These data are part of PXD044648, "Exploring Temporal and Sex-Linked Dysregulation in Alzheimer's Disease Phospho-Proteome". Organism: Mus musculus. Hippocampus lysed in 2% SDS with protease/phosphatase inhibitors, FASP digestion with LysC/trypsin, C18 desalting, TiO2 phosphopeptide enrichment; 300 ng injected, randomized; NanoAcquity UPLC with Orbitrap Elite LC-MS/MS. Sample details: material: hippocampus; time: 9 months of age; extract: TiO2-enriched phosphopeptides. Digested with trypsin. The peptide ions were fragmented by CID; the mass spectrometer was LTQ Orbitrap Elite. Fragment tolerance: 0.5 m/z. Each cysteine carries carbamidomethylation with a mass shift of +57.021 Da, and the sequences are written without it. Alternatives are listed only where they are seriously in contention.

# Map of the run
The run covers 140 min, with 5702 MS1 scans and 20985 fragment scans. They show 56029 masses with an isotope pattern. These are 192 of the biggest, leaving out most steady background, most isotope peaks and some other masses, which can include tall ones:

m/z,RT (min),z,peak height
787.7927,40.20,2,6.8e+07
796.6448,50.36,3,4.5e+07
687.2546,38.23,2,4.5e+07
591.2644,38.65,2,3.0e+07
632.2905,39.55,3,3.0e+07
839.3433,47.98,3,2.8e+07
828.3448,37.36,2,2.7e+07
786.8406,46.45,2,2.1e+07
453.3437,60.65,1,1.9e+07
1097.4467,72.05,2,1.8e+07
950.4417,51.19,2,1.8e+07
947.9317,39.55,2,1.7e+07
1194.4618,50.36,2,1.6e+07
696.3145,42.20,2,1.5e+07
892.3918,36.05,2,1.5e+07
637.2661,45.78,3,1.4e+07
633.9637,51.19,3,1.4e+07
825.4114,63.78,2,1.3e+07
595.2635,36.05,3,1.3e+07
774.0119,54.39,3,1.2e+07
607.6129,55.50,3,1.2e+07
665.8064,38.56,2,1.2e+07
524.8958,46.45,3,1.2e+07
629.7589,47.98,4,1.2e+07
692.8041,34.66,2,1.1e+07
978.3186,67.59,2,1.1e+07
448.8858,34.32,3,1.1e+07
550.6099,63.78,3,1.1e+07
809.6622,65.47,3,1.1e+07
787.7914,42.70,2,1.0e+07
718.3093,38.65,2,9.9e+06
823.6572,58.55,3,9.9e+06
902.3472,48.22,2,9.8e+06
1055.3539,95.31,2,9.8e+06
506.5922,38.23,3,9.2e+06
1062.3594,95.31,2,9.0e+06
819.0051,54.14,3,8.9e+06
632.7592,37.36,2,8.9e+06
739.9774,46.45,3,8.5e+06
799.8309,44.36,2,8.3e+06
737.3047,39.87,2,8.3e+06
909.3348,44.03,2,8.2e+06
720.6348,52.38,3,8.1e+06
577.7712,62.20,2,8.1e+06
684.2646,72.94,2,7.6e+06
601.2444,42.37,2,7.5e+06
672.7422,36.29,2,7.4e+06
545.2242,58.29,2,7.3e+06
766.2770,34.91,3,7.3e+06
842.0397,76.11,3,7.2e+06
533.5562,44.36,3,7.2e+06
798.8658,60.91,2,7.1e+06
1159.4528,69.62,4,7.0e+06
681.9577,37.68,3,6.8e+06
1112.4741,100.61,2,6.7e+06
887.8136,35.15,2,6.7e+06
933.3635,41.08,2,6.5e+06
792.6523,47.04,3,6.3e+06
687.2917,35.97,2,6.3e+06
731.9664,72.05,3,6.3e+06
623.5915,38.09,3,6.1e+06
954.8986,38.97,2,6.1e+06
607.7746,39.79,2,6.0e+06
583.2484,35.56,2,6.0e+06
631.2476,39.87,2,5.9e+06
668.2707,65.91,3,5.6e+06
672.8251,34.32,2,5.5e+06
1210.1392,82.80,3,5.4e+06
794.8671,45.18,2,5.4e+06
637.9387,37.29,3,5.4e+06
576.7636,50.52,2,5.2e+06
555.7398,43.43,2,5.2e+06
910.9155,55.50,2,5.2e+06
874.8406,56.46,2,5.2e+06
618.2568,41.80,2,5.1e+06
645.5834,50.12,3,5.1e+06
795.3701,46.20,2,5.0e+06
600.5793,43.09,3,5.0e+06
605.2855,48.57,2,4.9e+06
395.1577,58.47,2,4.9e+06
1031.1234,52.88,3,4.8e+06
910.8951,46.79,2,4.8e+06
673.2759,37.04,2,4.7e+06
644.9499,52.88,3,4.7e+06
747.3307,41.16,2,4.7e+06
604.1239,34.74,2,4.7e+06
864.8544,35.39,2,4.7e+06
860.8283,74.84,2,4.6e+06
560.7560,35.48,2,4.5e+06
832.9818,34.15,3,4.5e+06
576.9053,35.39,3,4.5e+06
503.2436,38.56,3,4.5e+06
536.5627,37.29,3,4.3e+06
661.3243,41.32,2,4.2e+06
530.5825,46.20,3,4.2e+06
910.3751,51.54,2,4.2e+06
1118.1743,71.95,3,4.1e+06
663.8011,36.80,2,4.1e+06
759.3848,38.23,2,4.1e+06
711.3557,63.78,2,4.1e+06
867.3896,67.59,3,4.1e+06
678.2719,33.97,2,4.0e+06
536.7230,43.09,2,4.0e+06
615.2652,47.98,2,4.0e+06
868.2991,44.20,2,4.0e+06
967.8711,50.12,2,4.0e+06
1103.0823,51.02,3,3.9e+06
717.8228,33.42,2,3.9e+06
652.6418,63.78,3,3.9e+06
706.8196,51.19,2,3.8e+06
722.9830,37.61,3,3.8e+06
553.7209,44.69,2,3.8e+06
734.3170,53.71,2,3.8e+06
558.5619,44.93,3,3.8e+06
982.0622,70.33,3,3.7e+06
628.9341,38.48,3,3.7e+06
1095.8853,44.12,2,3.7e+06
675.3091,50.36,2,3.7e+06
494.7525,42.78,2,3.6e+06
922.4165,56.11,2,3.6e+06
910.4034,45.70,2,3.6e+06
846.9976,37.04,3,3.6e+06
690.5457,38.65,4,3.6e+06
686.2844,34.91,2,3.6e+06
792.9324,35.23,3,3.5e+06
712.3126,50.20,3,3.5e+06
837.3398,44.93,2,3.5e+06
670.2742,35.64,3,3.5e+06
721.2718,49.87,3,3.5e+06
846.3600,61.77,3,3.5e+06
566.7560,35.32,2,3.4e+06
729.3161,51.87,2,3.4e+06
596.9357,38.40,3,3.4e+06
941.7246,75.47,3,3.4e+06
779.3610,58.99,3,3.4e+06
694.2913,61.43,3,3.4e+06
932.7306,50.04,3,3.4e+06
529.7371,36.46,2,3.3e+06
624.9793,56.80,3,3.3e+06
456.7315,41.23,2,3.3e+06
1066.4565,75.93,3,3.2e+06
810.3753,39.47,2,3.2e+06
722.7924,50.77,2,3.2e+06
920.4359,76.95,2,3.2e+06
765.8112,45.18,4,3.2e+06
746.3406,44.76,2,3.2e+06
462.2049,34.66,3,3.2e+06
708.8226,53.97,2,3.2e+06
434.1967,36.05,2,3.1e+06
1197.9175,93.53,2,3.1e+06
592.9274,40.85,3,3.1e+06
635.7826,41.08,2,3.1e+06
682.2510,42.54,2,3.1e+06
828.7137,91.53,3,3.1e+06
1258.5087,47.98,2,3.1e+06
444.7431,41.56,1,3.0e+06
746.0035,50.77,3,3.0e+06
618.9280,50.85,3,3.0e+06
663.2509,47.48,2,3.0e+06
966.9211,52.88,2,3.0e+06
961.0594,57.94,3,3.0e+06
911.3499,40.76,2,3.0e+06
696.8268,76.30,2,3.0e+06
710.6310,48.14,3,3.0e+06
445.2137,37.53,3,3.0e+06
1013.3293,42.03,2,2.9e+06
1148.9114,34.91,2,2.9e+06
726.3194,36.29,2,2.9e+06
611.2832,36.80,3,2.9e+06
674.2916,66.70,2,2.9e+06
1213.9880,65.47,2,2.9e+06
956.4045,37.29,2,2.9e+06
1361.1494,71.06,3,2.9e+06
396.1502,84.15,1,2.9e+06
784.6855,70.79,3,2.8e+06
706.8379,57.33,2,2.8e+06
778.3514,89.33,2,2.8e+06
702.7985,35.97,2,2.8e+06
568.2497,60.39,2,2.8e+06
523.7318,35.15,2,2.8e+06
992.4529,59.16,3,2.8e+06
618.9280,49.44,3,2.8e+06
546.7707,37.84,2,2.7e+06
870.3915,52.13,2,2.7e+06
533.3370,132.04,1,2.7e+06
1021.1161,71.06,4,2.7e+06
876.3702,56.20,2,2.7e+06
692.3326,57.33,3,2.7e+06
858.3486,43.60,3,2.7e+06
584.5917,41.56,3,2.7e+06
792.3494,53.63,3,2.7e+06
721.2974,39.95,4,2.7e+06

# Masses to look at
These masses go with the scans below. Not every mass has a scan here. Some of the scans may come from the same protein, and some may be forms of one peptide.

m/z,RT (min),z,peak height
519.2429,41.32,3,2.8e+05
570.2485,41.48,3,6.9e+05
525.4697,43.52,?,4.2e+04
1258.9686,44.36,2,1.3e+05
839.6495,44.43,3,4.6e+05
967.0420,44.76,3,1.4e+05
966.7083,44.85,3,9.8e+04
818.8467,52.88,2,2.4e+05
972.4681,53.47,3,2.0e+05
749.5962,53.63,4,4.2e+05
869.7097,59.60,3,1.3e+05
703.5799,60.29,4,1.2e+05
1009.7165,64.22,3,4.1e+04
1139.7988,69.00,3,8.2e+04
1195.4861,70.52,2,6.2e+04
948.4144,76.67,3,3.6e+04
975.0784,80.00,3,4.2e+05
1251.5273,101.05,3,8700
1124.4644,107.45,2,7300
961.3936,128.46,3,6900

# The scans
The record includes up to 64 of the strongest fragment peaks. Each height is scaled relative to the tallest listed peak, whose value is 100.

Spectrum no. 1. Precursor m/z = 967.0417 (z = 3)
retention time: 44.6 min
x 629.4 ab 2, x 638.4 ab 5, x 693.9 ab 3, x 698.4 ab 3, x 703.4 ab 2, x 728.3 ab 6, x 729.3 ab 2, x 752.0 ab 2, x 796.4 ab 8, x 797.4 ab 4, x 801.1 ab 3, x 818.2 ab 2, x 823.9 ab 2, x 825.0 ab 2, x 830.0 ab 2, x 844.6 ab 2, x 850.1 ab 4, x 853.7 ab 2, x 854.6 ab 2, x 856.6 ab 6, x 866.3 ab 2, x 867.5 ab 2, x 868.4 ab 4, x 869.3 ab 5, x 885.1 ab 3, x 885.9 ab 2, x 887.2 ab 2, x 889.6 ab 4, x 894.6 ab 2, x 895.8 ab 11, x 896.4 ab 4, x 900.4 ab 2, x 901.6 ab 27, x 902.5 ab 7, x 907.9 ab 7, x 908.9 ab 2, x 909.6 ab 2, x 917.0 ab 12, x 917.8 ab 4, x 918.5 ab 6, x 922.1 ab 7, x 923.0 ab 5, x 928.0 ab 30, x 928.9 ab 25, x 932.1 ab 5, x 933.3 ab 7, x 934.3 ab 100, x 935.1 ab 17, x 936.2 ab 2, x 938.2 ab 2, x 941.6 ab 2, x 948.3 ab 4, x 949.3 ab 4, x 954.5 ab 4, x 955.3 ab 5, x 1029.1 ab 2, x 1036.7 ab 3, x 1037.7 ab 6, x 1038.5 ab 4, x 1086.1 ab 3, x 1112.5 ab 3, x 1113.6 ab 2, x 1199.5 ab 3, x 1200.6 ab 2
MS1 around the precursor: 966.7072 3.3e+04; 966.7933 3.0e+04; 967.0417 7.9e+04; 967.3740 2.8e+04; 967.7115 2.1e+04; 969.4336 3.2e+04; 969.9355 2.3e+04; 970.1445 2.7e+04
Fragment assignments: 728.3 is y6; 796.4 is y14(2+); 934.3 is p-H3PO4(3+); 729.3 is y6 13C
Best candidate: DTDS[+79.9663]TGS[+79.9663]PDRDGMQPSPHEPPYHSK isolated at M+1
ID confidence: 20%
Other candidates: DT[+79.9663]DSTGS[+79.9663]PDRDGMQPSPHEPPYHSK isolated at M+1 (prob. 15%); none of these (prob. 65%)
The fragments leave the site open.
Source protein: SH3-containing GRB2-like protein 3-interacting protein 1 (Sgip1, Q8VD37), if the peptide is right

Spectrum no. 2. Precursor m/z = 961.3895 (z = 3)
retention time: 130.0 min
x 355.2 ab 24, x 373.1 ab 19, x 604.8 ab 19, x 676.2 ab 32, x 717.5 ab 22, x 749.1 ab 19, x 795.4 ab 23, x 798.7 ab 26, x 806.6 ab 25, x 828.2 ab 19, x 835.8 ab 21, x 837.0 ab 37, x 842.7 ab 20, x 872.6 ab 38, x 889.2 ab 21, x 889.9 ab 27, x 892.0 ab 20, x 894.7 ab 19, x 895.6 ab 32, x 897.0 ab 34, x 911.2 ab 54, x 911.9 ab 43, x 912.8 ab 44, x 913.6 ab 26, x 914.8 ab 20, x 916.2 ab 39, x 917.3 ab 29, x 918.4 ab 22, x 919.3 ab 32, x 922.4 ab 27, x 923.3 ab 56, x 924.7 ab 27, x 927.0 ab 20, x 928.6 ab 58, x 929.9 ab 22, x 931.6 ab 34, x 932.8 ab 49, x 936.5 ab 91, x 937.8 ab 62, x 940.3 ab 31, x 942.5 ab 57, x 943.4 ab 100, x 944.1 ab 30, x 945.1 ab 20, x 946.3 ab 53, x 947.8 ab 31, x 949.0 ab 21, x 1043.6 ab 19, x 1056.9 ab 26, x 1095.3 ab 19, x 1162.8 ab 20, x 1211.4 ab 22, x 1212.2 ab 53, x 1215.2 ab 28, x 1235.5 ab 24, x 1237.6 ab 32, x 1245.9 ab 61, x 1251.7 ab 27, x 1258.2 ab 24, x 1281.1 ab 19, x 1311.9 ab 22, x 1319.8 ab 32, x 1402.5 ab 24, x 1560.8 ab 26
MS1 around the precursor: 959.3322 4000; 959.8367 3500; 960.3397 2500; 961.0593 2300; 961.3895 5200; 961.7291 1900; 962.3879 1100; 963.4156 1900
Fragment assignments: none
Best candidate: unknown

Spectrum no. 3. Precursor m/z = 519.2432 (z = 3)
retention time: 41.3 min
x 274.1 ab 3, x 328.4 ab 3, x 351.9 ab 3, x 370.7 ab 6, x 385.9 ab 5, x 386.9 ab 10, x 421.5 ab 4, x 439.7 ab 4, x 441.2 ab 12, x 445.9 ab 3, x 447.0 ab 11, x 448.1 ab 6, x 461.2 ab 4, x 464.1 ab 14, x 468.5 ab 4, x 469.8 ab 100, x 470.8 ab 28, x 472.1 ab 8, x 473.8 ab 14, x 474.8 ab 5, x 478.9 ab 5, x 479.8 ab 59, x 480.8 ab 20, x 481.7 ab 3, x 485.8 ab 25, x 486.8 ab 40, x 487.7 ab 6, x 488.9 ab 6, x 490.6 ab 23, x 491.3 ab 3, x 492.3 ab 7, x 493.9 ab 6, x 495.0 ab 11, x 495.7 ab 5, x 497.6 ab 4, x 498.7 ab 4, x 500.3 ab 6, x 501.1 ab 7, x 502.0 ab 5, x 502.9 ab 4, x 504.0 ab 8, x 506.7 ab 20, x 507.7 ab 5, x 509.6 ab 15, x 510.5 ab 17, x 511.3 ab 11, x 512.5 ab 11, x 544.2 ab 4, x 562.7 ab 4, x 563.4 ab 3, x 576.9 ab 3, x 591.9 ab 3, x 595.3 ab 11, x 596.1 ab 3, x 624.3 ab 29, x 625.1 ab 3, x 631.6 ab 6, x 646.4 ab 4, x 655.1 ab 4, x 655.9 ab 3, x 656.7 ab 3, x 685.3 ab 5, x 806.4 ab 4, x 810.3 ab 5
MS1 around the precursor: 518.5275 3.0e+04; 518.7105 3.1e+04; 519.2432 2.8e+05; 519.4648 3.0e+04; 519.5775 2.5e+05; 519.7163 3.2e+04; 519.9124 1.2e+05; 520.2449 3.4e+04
Fragment assignments: none
Best candidate: none found

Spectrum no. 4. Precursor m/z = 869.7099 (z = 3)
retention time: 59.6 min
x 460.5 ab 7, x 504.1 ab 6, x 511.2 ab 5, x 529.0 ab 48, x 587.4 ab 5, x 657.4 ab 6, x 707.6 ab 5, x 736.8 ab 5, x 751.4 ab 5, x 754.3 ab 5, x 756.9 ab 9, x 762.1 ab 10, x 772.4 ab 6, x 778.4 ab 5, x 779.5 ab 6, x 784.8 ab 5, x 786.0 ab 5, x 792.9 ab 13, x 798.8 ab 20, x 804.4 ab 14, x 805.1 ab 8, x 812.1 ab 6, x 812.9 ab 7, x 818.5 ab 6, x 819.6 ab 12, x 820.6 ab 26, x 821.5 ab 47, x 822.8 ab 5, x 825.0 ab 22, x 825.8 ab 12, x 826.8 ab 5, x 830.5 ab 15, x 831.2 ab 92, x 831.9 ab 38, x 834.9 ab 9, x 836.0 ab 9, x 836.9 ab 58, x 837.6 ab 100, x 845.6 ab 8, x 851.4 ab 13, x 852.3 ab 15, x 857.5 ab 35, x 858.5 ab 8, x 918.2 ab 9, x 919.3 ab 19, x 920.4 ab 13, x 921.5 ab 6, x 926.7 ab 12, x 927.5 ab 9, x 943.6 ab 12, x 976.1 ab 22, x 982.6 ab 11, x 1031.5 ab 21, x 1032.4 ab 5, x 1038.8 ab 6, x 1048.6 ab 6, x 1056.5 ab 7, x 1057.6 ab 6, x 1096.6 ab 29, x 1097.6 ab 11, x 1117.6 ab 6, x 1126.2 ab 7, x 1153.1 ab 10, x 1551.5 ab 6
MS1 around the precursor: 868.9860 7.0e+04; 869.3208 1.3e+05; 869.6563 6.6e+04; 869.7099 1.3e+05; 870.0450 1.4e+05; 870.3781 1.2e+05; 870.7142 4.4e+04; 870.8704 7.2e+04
Fragment assignments: 587.4 is y5; 831.2 is y7; 1056.5 is y9; 784.8 is y13(2+); 976.1 is y16(2+); 1096.6 is y18(2+); 1153.1 is y19(2+); 792.9 is y20(3+); 821.5 is y21(3+); 657.4 is b7; 825.0 is b15(2+); 779.5 is y14-H3PO4(2+); 926.7 is y16-H3PO4(2+); 511.2 is b6-H2O; 529.0 is b6 or y9(2+); 836.9 is p-H3PO4(3+); 1057.6 is y9 13C
Best candidate: SGSALLQS[+79.9663]QSS[+79.9663]TEDPKDEPTELK
ID confidence: 35%
Other candidates: SGSALLQS[+79.9663]QSST[+79.9663]EDPKDEPTELK (prob. 20%); SGSALLQSQS[+79.9663]S[+79.9663]TEDPKDEPTELK (prob. 10%); SGSALLQSQS[+79.9663]ST[+79.9663]EDPKDEPTELK (prob. 5%); none of these (prob. 30%)
The fragments leave the site open.
Source protein: E3 ubiquitin-protein ligase BRE1A (Rnf20, Q5DTM8), if the peptide is right

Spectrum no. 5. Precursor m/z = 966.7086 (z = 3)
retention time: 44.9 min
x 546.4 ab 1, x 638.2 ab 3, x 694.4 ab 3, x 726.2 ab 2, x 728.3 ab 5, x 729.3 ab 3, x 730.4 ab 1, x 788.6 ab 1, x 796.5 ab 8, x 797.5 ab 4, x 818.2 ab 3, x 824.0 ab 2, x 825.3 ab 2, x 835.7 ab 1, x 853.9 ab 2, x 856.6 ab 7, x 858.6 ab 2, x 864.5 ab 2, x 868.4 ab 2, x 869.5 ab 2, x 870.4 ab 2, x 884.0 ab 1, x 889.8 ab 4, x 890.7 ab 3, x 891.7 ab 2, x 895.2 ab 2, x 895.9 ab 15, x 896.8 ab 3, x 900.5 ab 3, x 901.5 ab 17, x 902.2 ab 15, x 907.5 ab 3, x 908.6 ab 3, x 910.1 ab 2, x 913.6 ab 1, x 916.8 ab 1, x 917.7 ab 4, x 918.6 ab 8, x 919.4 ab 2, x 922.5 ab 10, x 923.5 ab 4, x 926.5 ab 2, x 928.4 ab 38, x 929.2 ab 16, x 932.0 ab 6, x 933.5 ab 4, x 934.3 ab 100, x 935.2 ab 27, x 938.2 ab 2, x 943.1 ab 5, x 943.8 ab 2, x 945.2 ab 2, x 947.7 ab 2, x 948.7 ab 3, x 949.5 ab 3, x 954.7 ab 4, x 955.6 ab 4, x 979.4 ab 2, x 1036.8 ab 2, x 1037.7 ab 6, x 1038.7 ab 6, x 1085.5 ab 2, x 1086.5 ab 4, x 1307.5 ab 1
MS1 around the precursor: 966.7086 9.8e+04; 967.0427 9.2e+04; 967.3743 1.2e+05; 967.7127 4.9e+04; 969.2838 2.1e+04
Fragment assignments: 728.3 is y6; 796.5 is y14(2+); 853.9 is y15(2+); 932.0 is y16(2+); 928.4 is y24(3+); 922.5 is y24-H2O(3+); 1036.8 is b19-H3PO4(2+); 1085.5 is b20-H3PO4(2+); 934.3 is p-H3PO4(3+); 729.3 is y6 13C
Best candidate: DTDS[+79.9663]TGS[+79.9663]PDRDGMQPSPHEPPYHSK
ID confidence: 35%
Other candidates: DT[+79.9663]DSTGS[+79.9663]PDRDGMQPSPHEPPYHSK (prob. 25%); DTDST[+79.9663]GS[+79.9663]PDRDGMQPSPHEPPYHSK (prob. 15%); DT[+79.9663]DS[+79.9663]TGSPDRDGMQPSPHEPPYHSK (prob. 5%); none of these (prob. 20%)
The fragments leave the site open.
Source protein: SH3-containing GRB2-like protein 3-interacting protein 1 (Sgip1, Q8VD37), if the peptide is right

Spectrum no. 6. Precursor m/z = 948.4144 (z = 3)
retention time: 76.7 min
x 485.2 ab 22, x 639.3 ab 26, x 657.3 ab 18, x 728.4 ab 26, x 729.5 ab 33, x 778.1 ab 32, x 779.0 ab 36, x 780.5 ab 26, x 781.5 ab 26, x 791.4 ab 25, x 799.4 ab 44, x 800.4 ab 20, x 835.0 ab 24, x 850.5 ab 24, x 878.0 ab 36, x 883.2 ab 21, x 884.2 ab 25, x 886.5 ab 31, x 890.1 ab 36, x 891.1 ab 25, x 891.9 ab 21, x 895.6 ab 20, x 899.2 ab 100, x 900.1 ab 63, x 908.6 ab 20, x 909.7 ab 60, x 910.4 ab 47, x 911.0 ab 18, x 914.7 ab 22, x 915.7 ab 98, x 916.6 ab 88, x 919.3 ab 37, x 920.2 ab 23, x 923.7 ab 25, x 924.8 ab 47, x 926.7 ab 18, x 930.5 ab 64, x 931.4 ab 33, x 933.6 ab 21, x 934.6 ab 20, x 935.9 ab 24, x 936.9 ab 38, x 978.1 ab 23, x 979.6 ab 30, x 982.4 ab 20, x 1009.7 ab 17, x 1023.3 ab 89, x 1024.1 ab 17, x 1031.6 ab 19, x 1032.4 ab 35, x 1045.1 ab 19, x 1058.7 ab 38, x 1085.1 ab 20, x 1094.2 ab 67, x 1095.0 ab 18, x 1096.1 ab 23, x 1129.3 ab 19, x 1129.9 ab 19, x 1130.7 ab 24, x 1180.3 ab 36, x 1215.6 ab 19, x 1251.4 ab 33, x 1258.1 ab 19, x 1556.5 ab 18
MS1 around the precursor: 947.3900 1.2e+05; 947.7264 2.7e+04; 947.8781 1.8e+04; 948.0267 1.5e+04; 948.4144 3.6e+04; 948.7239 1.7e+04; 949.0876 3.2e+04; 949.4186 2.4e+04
Fragment assignments: 791.4 is y9; 1032.4 is y12; 908.6 is y21(2+); 979.6 is y23(2+); 1023.3 is y24(2+); 1058.7 is y25(2+); 1094.2 is y26(2+); 1129.9 is y27(2+); 1180.3 is y28(2+); 1215.6 is y29(2+); 1251.4 is y30(2+); 485.2 is b6; 657.3 is b8; 728.4 is b9; 799.4 is b10; 886.5 is b11; 930.5 is y23-H3PO4(2+); 1009.7 is y25-H3PO4(2+); 1045.1 is y26-H3PO4(2+); 1085.1 is y26-H2O(2+); 639.3 is b8-H2O; 978.1 is b25-H3PO4(2+); 915.7 is p-H3PO4(3+); 800.4 is b10 13C
Best candidate: [+42.0106]-AASAAATAAASAATAASAASGS[+79.9663]PGSGEGSAGGEK
ID confidence: 65%
Other candidates: [+42.0106]-AASAAATAAASAATAASAAS[+79.9663]GSPGSGEGSAGGEK (prob. 15%); [+42.0106]-AASAAATAAASAATAAS[+79.9663]AASGSPGSGEGSAGGEK (prob. 5%); none of these (prob. 15%)
The fragments leave the site open.
Source protein: Transcription intermediary factor 1-beta (Trim28, Q62318)

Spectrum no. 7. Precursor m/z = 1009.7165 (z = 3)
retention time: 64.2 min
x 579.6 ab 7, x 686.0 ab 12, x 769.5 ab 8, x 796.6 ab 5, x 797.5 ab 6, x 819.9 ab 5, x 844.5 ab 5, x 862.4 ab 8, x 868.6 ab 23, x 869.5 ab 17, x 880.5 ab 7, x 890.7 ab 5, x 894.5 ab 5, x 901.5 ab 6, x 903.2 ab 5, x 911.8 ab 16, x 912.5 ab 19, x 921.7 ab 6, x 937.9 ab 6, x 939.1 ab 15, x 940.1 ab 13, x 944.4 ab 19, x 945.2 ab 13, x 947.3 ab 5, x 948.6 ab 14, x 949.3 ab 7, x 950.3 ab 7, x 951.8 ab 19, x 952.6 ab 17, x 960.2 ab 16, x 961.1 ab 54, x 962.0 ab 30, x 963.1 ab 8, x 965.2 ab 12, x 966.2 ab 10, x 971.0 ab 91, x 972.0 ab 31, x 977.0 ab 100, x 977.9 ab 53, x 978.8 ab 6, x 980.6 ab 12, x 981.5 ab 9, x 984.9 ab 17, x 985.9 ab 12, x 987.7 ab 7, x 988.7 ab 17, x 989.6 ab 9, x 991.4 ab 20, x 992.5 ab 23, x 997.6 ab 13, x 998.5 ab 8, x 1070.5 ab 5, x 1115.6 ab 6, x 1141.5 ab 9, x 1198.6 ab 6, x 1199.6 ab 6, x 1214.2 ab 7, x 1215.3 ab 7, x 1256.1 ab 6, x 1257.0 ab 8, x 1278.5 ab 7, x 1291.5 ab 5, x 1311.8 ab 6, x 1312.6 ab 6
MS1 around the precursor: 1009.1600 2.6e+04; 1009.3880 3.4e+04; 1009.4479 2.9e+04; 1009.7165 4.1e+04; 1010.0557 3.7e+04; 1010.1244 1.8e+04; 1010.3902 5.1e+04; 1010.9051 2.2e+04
Fragment assignments: 844.5 is y7; 901.5 is y8; 686.0 is y12(2+); 769.5 is y13(2+); 868.6 is y15(2+); 948.6 is y16(2+); 1141.5 is y20(2+) or y10-NH3; 977.0 is p-H3PO4(3+)
Best candidate: MGAQQDDGN[+0.9840]DVCPTS[+79.9663]PDWAGDMTQGHR
ID confidence: 30%
Other candidates: MGAQQDDGNDVCPTS[+79.9663]PDWAGDMTQGHR isolated at M+1 (prob. 30%); MGAQ[+0.9840]QDDGNDVCPTS[+79.9663]PDWAGDMTQGHR (prob. 15%); MGAQQ[+0.9840]DDGNDVCPTS[+79.9663]PDWAGDMTQGHR (prob. 10%); none of these (prob. 15%)
The extra dalton could be deamidation or an isotope peak.
Source protein: Rho guanine nucleotide exchange factor 17 (Arhgef17, Q80U35)

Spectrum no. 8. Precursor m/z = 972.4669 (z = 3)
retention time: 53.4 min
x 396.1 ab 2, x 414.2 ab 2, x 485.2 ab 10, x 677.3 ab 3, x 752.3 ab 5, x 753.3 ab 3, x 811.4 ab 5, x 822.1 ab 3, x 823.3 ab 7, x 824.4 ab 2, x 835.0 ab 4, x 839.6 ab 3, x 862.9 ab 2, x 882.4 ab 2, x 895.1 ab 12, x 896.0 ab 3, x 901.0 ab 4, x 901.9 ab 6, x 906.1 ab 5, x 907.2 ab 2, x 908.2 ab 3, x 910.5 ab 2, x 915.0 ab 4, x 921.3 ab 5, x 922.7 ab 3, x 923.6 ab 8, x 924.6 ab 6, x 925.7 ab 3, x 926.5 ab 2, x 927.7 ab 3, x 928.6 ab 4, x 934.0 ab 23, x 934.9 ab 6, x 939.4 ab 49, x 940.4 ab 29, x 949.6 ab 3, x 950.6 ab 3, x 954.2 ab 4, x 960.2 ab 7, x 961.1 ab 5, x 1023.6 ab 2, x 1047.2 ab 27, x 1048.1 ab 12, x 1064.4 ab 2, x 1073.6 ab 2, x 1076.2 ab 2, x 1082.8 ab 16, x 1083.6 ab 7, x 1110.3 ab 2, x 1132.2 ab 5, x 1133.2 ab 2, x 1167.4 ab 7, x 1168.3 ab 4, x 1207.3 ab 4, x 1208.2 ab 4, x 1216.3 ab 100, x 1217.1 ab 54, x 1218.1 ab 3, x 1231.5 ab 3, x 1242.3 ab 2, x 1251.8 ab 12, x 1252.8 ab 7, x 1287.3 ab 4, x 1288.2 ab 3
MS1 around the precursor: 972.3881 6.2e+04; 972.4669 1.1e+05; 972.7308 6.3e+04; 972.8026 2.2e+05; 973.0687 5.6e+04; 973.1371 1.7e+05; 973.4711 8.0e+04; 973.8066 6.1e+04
Fragment assignments: 822.1 is y16(2+); 1047.2 is y21(2+); 1082.8 is y22(2+); 1132.2 is y23(2+); 1216.3 is y25(2+); 1251.8 is y26(2+); 1287.3 is y27(2+); 414.2 is b5; 485.2 is b6; 752.3 is b9; 823.3 is b10; 1023.6 is b23(2+); 396.1 is b5-H2O; 939.4 is p-H3PO4(3+); 753.3 is b9 13C; 824.4 is b10 13C
Best candidate: AEAAAAPAVAPGPAQPGHVSPTPATTS[+79.9663]PGEK
ID confidence: 60%
Other candidates: AEAAAAPAVAPGPAQPGHVS[+79.9663]PTPATTSPGEK (prob. 10%); AEAAAAPAVAPGPAQPGHVSPTPATT[+79.9663]SPGEK (prob. 5%); AEAAAAPAVAPGPAQPGHVSPTPAT[+79.9663]TSPGEK (prob. 5%); none of these (prob. 20%)
The fragments leave the site open.
Source protein: Numb-like protein (Numbl, O08919)

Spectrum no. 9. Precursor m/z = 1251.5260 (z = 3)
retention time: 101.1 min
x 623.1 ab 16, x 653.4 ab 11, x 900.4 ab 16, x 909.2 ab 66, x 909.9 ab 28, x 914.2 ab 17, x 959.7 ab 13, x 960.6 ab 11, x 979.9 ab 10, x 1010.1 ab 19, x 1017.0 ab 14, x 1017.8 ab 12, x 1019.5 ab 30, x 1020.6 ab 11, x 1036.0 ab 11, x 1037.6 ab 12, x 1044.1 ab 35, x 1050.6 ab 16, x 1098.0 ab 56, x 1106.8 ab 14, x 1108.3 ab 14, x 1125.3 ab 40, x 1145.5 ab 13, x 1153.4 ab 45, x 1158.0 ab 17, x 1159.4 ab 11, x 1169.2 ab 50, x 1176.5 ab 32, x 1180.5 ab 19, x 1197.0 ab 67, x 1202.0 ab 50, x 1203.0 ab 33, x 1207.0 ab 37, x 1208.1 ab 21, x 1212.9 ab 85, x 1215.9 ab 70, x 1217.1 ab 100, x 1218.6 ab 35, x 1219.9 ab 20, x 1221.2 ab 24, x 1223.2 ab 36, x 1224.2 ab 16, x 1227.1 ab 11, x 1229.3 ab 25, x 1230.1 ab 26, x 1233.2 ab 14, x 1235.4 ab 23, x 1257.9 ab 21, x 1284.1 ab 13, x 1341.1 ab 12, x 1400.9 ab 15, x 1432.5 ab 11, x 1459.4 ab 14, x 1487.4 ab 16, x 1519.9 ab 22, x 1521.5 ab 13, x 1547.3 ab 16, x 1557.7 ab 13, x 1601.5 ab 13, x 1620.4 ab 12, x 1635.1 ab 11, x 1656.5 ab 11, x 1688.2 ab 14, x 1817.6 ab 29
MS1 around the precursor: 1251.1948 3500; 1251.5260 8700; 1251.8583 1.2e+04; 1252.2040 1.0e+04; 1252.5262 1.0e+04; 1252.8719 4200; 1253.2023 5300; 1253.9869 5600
Fragment assignments: none
Best candidate: no confident match

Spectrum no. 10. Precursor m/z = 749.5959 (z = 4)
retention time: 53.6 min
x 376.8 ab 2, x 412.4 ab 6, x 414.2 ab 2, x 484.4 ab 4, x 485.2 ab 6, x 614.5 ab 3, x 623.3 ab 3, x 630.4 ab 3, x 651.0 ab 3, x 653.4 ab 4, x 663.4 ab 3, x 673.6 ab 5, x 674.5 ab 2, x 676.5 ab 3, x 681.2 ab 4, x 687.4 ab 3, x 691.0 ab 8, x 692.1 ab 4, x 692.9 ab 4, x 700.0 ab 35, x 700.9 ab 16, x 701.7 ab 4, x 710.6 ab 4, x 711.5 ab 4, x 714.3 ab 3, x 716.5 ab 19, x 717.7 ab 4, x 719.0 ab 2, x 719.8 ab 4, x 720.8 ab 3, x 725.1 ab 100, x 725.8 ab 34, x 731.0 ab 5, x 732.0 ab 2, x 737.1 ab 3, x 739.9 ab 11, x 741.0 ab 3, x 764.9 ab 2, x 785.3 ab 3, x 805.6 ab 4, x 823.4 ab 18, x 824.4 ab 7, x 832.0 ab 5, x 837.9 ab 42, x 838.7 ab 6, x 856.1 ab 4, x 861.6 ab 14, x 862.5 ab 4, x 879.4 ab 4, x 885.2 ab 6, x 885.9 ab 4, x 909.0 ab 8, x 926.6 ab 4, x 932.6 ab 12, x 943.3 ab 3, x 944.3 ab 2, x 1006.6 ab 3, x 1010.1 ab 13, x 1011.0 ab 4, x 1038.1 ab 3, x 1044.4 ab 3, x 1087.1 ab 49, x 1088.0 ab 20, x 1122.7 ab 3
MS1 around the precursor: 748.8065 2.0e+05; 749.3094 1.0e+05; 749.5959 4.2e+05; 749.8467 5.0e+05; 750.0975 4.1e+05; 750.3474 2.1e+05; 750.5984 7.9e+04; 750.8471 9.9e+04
Fragment assignments: 716.5 is y13(2+); 1010.1 is y19(2+); 1087.1 is y21(2+); 837.9 is y25(3+); 909.0 is y28(3+); 932.6 is y29(3+); 414.2 is b5; 485.2 is b6; 653.4 is b8; 823.4 is b10; 861.6 is y26(3+) or y16(2+); 725.1 is p-H3PO4(4+); 824.4 is b10 13C
Best candidate: AEAAAAPAVAPGPAQPGHVS[+79.9663]PTPATTS[+79.9663]PGEK
ID confidence: 40%
Other candidates: AEAAAAPAVAPGPAQPGHVSPT[+79.9663]PATTS[+79.9663]PGEK (prob. 25%); AEAAAAPAVAPGPAQPGHVS[+79.9663]PT[+79.9663]PATTSPGEK (prob. 5%); AEAAAAPAVAPGPAQPGHVSPTPATT[+79.9663]S[+79.9663]PGEK (prob. 5%); none of these (prob. 25%)
The fragments leave the site open.
Source protein: Numb-like protein (Numbl, O08919), if the peptide is right

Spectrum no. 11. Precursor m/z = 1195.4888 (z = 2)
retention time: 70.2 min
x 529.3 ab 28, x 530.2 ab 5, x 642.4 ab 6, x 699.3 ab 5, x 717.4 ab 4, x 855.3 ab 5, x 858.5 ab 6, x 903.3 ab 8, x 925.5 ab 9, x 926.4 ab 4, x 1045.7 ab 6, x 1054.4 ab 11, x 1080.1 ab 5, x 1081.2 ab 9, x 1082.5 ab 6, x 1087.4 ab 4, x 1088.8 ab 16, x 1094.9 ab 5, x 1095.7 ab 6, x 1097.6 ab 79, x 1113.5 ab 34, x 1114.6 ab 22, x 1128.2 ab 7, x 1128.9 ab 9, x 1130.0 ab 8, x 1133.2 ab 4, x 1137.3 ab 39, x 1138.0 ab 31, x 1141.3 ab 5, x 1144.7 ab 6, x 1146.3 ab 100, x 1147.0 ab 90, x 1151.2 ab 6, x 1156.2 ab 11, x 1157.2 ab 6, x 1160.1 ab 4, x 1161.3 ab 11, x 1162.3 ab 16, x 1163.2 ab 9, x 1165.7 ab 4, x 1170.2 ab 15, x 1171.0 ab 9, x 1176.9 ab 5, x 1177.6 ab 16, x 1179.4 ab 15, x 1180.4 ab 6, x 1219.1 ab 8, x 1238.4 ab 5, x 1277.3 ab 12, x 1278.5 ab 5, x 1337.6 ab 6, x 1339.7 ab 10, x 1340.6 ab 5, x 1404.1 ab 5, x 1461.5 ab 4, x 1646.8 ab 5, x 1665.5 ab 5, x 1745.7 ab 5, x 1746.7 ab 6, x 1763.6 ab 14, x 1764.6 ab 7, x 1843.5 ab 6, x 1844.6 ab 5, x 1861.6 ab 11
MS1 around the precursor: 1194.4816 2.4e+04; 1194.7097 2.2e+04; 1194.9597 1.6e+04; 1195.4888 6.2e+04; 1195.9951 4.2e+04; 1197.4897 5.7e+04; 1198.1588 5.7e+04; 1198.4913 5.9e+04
Fragment assignments: 529.3 is y5; 642.4 is y6; 858.5 is y8; 1113.5 is y11; 1339.7 is y13; 717.4 is b8; 1277.3 is b12; 1861.6 is b18; 1646.8 is y16-H3PO4; 1045.7 is y21-H3PO4(2+); 699.3 is b8-H2O; 1179.4 is b12-H3PO4; 1763.6 is b18-H3PO4; 1146.3 is p-H3PO4(2+); 530.2 is y5 13C; 1114.6 is y11 13C; 1180.4 is b12-H3PO4 13C; 1340.6 is y13 13C; 1764.6 is b18-H3PO4 13C
Best candidate: SDDGLSAAS[+79.9663]S[+79.9663]PEPGTSELPGDLK
ID confidence: 55%
Other candidates: S[+79.9663]DDGLSAASS[+79.9663]PEPGTSELPGDLK (prob. 20%); SDDGLS[+79.9663]AASS[+79.9663]PEPGTSELPGDLK (prob. 5%); S[+79.9663]DDGLSAAS[+79.9663]SPEPGTSELPGDLK (prob. 5%); none of these (prob. 15%)
The fragments leave the site open.
Source protein: B-cell lymphoma/leukemia 11B (Bcl11b, Q99PV8)

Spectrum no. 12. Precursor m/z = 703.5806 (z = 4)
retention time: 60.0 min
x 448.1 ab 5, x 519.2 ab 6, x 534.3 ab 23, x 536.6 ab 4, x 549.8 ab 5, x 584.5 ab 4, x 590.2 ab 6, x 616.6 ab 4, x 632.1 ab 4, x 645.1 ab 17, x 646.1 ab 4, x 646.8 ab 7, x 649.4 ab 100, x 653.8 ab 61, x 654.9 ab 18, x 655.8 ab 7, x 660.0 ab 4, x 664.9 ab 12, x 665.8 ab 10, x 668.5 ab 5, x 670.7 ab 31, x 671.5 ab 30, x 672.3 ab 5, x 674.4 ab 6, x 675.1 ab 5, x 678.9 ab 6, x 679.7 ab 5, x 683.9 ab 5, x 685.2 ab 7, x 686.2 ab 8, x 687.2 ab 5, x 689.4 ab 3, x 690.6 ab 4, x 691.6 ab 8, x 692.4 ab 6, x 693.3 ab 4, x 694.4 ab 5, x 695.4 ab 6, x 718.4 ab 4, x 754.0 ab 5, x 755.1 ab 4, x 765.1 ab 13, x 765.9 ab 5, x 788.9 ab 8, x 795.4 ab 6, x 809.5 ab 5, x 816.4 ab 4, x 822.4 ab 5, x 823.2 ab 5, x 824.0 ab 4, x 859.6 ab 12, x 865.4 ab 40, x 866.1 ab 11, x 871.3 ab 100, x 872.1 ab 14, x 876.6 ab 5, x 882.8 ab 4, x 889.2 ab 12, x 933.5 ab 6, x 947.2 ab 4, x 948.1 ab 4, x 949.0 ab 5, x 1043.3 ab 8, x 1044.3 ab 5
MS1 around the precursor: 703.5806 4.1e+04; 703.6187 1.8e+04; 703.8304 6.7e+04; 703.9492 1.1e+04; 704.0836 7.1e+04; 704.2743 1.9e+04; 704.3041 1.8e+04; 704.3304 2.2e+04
Fragment assignments: 519.2 is y5; 871.3 is y25(3+)
Best candidate: TVPAT[+79.9663]PPRTGS[+79.9663]PLTVATGNDQAATEAK
ID confidence: 20%
Other candidates: T[+79.9663]VPATPPRTGS[+79.9663]PLTVATGNDQAATEAK (prob. 15%); TVPATPPRTGS[+79.9663]PLTVAT[+79.9663]GNDQAATEAK (prob. 15%); TVPAT[+79.9663]PPRTGSPLTVAT[+79.9663]GNDQAATEAK (prob. 10%); none of these (prob. 40%)
The fragments leave the site open.
Source protein: SH3-containing GRB2-like protein 3-interacting protein 1 (Sgip1, Q8VD37), if the peptide is right

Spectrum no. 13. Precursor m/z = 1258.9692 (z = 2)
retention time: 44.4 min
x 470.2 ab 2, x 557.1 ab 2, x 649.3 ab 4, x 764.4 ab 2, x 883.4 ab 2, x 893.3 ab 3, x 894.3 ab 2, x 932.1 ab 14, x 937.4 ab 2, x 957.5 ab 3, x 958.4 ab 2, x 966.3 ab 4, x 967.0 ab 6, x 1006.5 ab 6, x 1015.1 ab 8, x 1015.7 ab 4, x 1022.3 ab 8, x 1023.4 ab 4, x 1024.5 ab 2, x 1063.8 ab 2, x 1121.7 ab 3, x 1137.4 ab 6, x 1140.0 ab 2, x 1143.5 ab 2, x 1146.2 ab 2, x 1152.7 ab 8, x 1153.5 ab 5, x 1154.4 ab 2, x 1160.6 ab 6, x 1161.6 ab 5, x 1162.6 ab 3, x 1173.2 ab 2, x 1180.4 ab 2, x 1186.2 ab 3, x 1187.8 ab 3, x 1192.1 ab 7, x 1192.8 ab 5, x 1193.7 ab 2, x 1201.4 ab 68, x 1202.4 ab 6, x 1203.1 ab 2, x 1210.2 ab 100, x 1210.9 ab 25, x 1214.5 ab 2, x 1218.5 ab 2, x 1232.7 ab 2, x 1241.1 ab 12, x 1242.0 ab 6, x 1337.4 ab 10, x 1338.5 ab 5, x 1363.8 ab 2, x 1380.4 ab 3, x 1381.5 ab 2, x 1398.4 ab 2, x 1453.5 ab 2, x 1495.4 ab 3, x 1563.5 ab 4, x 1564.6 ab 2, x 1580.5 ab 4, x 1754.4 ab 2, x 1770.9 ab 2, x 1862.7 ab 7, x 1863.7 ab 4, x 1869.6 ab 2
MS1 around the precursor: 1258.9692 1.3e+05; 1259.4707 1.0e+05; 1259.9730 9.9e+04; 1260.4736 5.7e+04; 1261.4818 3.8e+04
Fragment assignments: 649.3 is y5; 893.3 is y7; 1022.3 is y8; 1137.4 is y9; 1337.4 is y11; 1580.5 is y13; 1862.7 is y16; 932.1 is y16(2+); 1201.4 is y21(2+); 1180.4 is b11; 1380.4 is b13; 1495.4 is b14; 1063.8 is b19(2+); 1563.5 is y13-NH3; 1152.7 is y21-H3PO4(2+); 470.2 is b5-H3PO4; 557.1 is b6-H3PO4; 1153.5 is b12-H3PO4; 1015.1 is b19-H3PO4(2+); 1210.2 is p-H3PO4(2+); 894.3 is y7 13C; 1023.4 is y8 13C; 1154.4 is b12-H3PO4 13C; 1338.5 is y11 13C; 1381.5 is b13 13C; 1564.6 is y13-NH3 13C; 1863.7 is y16 13C
Best candidate: N[+0.9840]GS[+79.9663]LDSPGKQDAEDEEDEEDEK
ID confidence: 90%
Source protein: Nuclear migration protein nudC (Nudc, O35685)

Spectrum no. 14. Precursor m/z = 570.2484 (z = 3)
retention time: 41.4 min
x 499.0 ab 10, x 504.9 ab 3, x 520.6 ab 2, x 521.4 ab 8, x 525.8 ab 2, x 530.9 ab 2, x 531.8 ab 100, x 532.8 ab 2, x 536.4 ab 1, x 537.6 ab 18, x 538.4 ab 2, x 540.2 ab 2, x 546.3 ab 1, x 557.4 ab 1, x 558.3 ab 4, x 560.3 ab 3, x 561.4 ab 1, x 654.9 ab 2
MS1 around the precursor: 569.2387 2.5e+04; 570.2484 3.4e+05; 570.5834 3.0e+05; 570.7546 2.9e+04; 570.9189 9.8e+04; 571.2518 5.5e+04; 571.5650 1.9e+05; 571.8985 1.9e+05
Fragment assignments: 499.0 is b9(2+); 654.9 is b12-H3PO4(2+); 521.4 is y13-H2O(3+) or b13(3+); 537.6 is p-H3PO4(3+)
Best candidate: ES[+79.9663]ALSRASDES[+79.9663]LRK
ID confidence: 15%
Other candidates: ES[+79.9663]ALS[+79.9663]RASDESLRK (prob. 10%); ESALS[+79.9663]RASDES[+79.9663]LRK (prob. 10%); ESALSRAS[+79.9663]DES[+79.9663]LRK (prob. 10%); none of these (prob. 55%)
The fragments leave the site open.
Source protein: Sodium-dependent phosphate transporter 2 (Slc20a2, Q80UP8), if the peptide is right

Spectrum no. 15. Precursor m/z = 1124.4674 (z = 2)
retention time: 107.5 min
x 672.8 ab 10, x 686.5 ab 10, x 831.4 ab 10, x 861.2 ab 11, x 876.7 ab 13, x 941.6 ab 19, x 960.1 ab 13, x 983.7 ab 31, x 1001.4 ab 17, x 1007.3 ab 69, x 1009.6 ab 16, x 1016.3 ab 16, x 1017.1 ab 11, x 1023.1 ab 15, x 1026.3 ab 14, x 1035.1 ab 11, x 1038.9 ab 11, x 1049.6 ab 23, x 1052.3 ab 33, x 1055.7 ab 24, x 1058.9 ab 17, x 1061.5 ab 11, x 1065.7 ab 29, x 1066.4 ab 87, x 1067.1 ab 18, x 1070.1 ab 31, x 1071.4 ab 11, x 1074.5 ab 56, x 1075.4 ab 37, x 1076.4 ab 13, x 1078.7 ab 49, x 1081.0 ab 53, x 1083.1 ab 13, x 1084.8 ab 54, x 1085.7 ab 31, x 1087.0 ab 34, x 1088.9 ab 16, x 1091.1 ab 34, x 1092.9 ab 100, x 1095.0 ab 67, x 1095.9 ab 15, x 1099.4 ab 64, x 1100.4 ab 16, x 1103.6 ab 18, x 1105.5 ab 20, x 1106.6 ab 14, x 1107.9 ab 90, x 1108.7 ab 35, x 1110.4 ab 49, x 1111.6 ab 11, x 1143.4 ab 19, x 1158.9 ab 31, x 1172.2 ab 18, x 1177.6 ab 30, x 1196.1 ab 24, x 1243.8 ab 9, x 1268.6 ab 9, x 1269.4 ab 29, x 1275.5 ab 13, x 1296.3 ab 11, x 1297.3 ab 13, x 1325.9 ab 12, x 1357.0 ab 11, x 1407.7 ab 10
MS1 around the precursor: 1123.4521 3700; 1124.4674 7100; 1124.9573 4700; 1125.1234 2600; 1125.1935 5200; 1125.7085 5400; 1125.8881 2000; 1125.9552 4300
Fragment assignments: none
Best candidate: none found

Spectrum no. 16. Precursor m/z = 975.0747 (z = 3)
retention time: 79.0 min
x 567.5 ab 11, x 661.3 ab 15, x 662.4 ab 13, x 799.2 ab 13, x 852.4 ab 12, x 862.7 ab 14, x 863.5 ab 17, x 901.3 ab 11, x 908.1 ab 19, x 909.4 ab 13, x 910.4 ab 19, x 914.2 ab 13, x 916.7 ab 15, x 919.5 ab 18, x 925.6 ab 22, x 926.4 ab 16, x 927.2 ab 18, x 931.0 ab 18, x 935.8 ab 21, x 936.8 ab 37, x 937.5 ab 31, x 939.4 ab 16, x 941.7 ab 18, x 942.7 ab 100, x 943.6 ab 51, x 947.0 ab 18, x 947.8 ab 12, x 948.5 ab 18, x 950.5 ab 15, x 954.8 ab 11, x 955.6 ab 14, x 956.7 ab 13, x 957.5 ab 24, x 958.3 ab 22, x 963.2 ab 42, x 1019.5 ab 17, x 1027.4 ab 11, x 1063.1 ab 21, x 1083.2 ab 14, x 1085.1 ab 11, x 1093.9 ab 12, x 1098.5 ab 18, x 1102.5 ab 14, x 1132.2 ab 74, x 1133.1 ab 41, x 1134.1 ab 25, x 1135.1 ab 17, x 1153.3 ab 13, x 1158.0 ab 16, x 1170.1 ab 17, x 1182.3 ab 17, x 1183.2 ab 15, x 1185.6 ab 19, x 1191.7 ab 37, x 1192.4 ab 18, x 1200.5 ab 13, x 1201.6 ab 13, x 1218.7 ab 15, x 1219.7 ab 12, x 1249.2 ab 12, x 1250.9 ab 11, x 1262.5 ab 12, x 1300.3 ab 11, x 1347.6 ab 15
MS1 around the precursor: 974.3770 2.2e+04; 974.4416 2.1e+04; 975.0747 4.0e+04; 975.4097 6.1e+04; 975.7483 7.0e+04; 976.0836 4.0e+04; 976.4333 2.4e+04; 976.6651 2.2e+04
Fragment assignments: 948.5 is y21(2+); 1019.5 is y23(2+); 1063.1 is y24(2+); 1098.5 is y25(2+); 957.5 is b12; 1200.5 is b15; 1085.1 is y26-H3PO4(2+); 1218.7 is b30-H3PO4(2+); 939.4 is b12-H2O or y21-H2O(2+); 942.7 is p-H3PO4(3+)
Best candidate: [+42.0106]-AASAAATAAASAATAASAASGS[+79.9663]PGSGEGS[+79.9663]AGGEK
ID confidence: 25%
Other candidates: [+42.0106]-AASAAATAAASAATAASAASGS[+79.9663]PGS[+79.9663]GEGSAGGEK (prob. 10%); [+42.0106]-AASAAATAAASAATAAS[+79.9663]AASGS[+79.9663]PGSGEGSAGGEK (prob. 5%); [+42.0106]-AASAAATAAASAATAAS[+79.9663]AASGSPGSGEGS[+79.9663]AGGEK (prob. 5%); none of these (prob. 55%)
The fragments leave the site open.
Source protein: Transcription intermediary factor 1-beta (Trim28, Q62318), if the peptide is right

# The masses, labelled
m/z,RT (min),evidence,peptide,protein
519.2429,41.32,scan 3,unknown,-
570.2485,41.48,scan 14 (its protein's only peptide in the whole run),ES[+79.9663]ALSRASDES[+79.9663]LRK (only a guess),"Slc20a2, if the peptide is right (rests on one peptide)"
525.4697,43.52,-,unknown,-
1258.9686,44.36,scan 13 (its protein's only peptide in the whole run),N[+0.9840]GS[+79.9663]LDSPGKQDAEDEEDEEDEK,Nudc (rests on one peptide)
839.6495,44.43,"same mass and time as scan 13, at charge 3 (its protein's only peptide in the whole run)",N[+0.9840]GS[+79.9663]LDSPGKQDAEDEEDEEDEK,Nudc (rests on one peptide)
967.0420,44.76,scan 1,DTDS[+79.9663]TGS[+79.9663]PDRDGMQPSPHEPPYHSK isolated at M+1 (only a guess),"Sgip1, if the peptide is right"
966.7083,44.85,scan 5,DTDS[+79.9663]TGS[+79.9663]PDRDGMQPSPHEPPYHSK (only a guess),"Sgip1, if the peptide is right"
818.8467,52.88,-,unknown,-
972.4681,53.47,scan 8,AEAAAAPAVAPGPAQPGHVSPTPATTS[+79.9663]PGEK (site uncertain),Numbl
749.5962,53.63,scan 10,AEAAAAPAVAPGPAQPGHVS[+79.9663]PTPATTS[+79.9663]PGEK (only a guess),"Numbl, if the peptide is right"
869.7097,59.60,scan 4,SGSALLQS[+79.9663]QSS[+79.9663]TEDPKDEPTELK (only a guess),"Rnf20, if the peptide is right"
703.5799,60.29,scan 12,TVPAT[+79.9663]PPRTGS[+79.9663]PLTVATGNDQAATEAK (only a guess),"Sgip1, if the peptide is right"
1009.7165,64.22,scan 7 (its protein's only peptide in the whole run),MGAQQDDGN[+0.9840]DVCPTS[+79.9663]PDWAGDMTQGHR (uncertain),Arhgef17 (rests on one peptide)
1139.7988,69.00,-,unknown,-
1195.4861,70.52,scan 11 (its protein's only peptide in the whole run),SDDGLSAAS[+79.9663]S[+79.9663]PEPGTSELPGDLK (site uncertain),Bcl11b (rests on one peptide)
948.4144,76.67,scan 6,[+42.0106]-AASAAATAAASAATAASAASGS[+79.9663]PGSGEGSAGGEK (site uncertain),Trim28
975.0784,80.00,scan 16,[+42.0106]-AASAAATAAASAATAASAASGS[+79.9663]PGSGEGS[+79.9663]AGGEK (only a guess),"Trim28, if the peptide is right"
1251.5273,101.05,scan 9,unknown,-
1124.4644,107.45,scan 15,unknown,-
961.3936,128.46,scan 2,unknown,-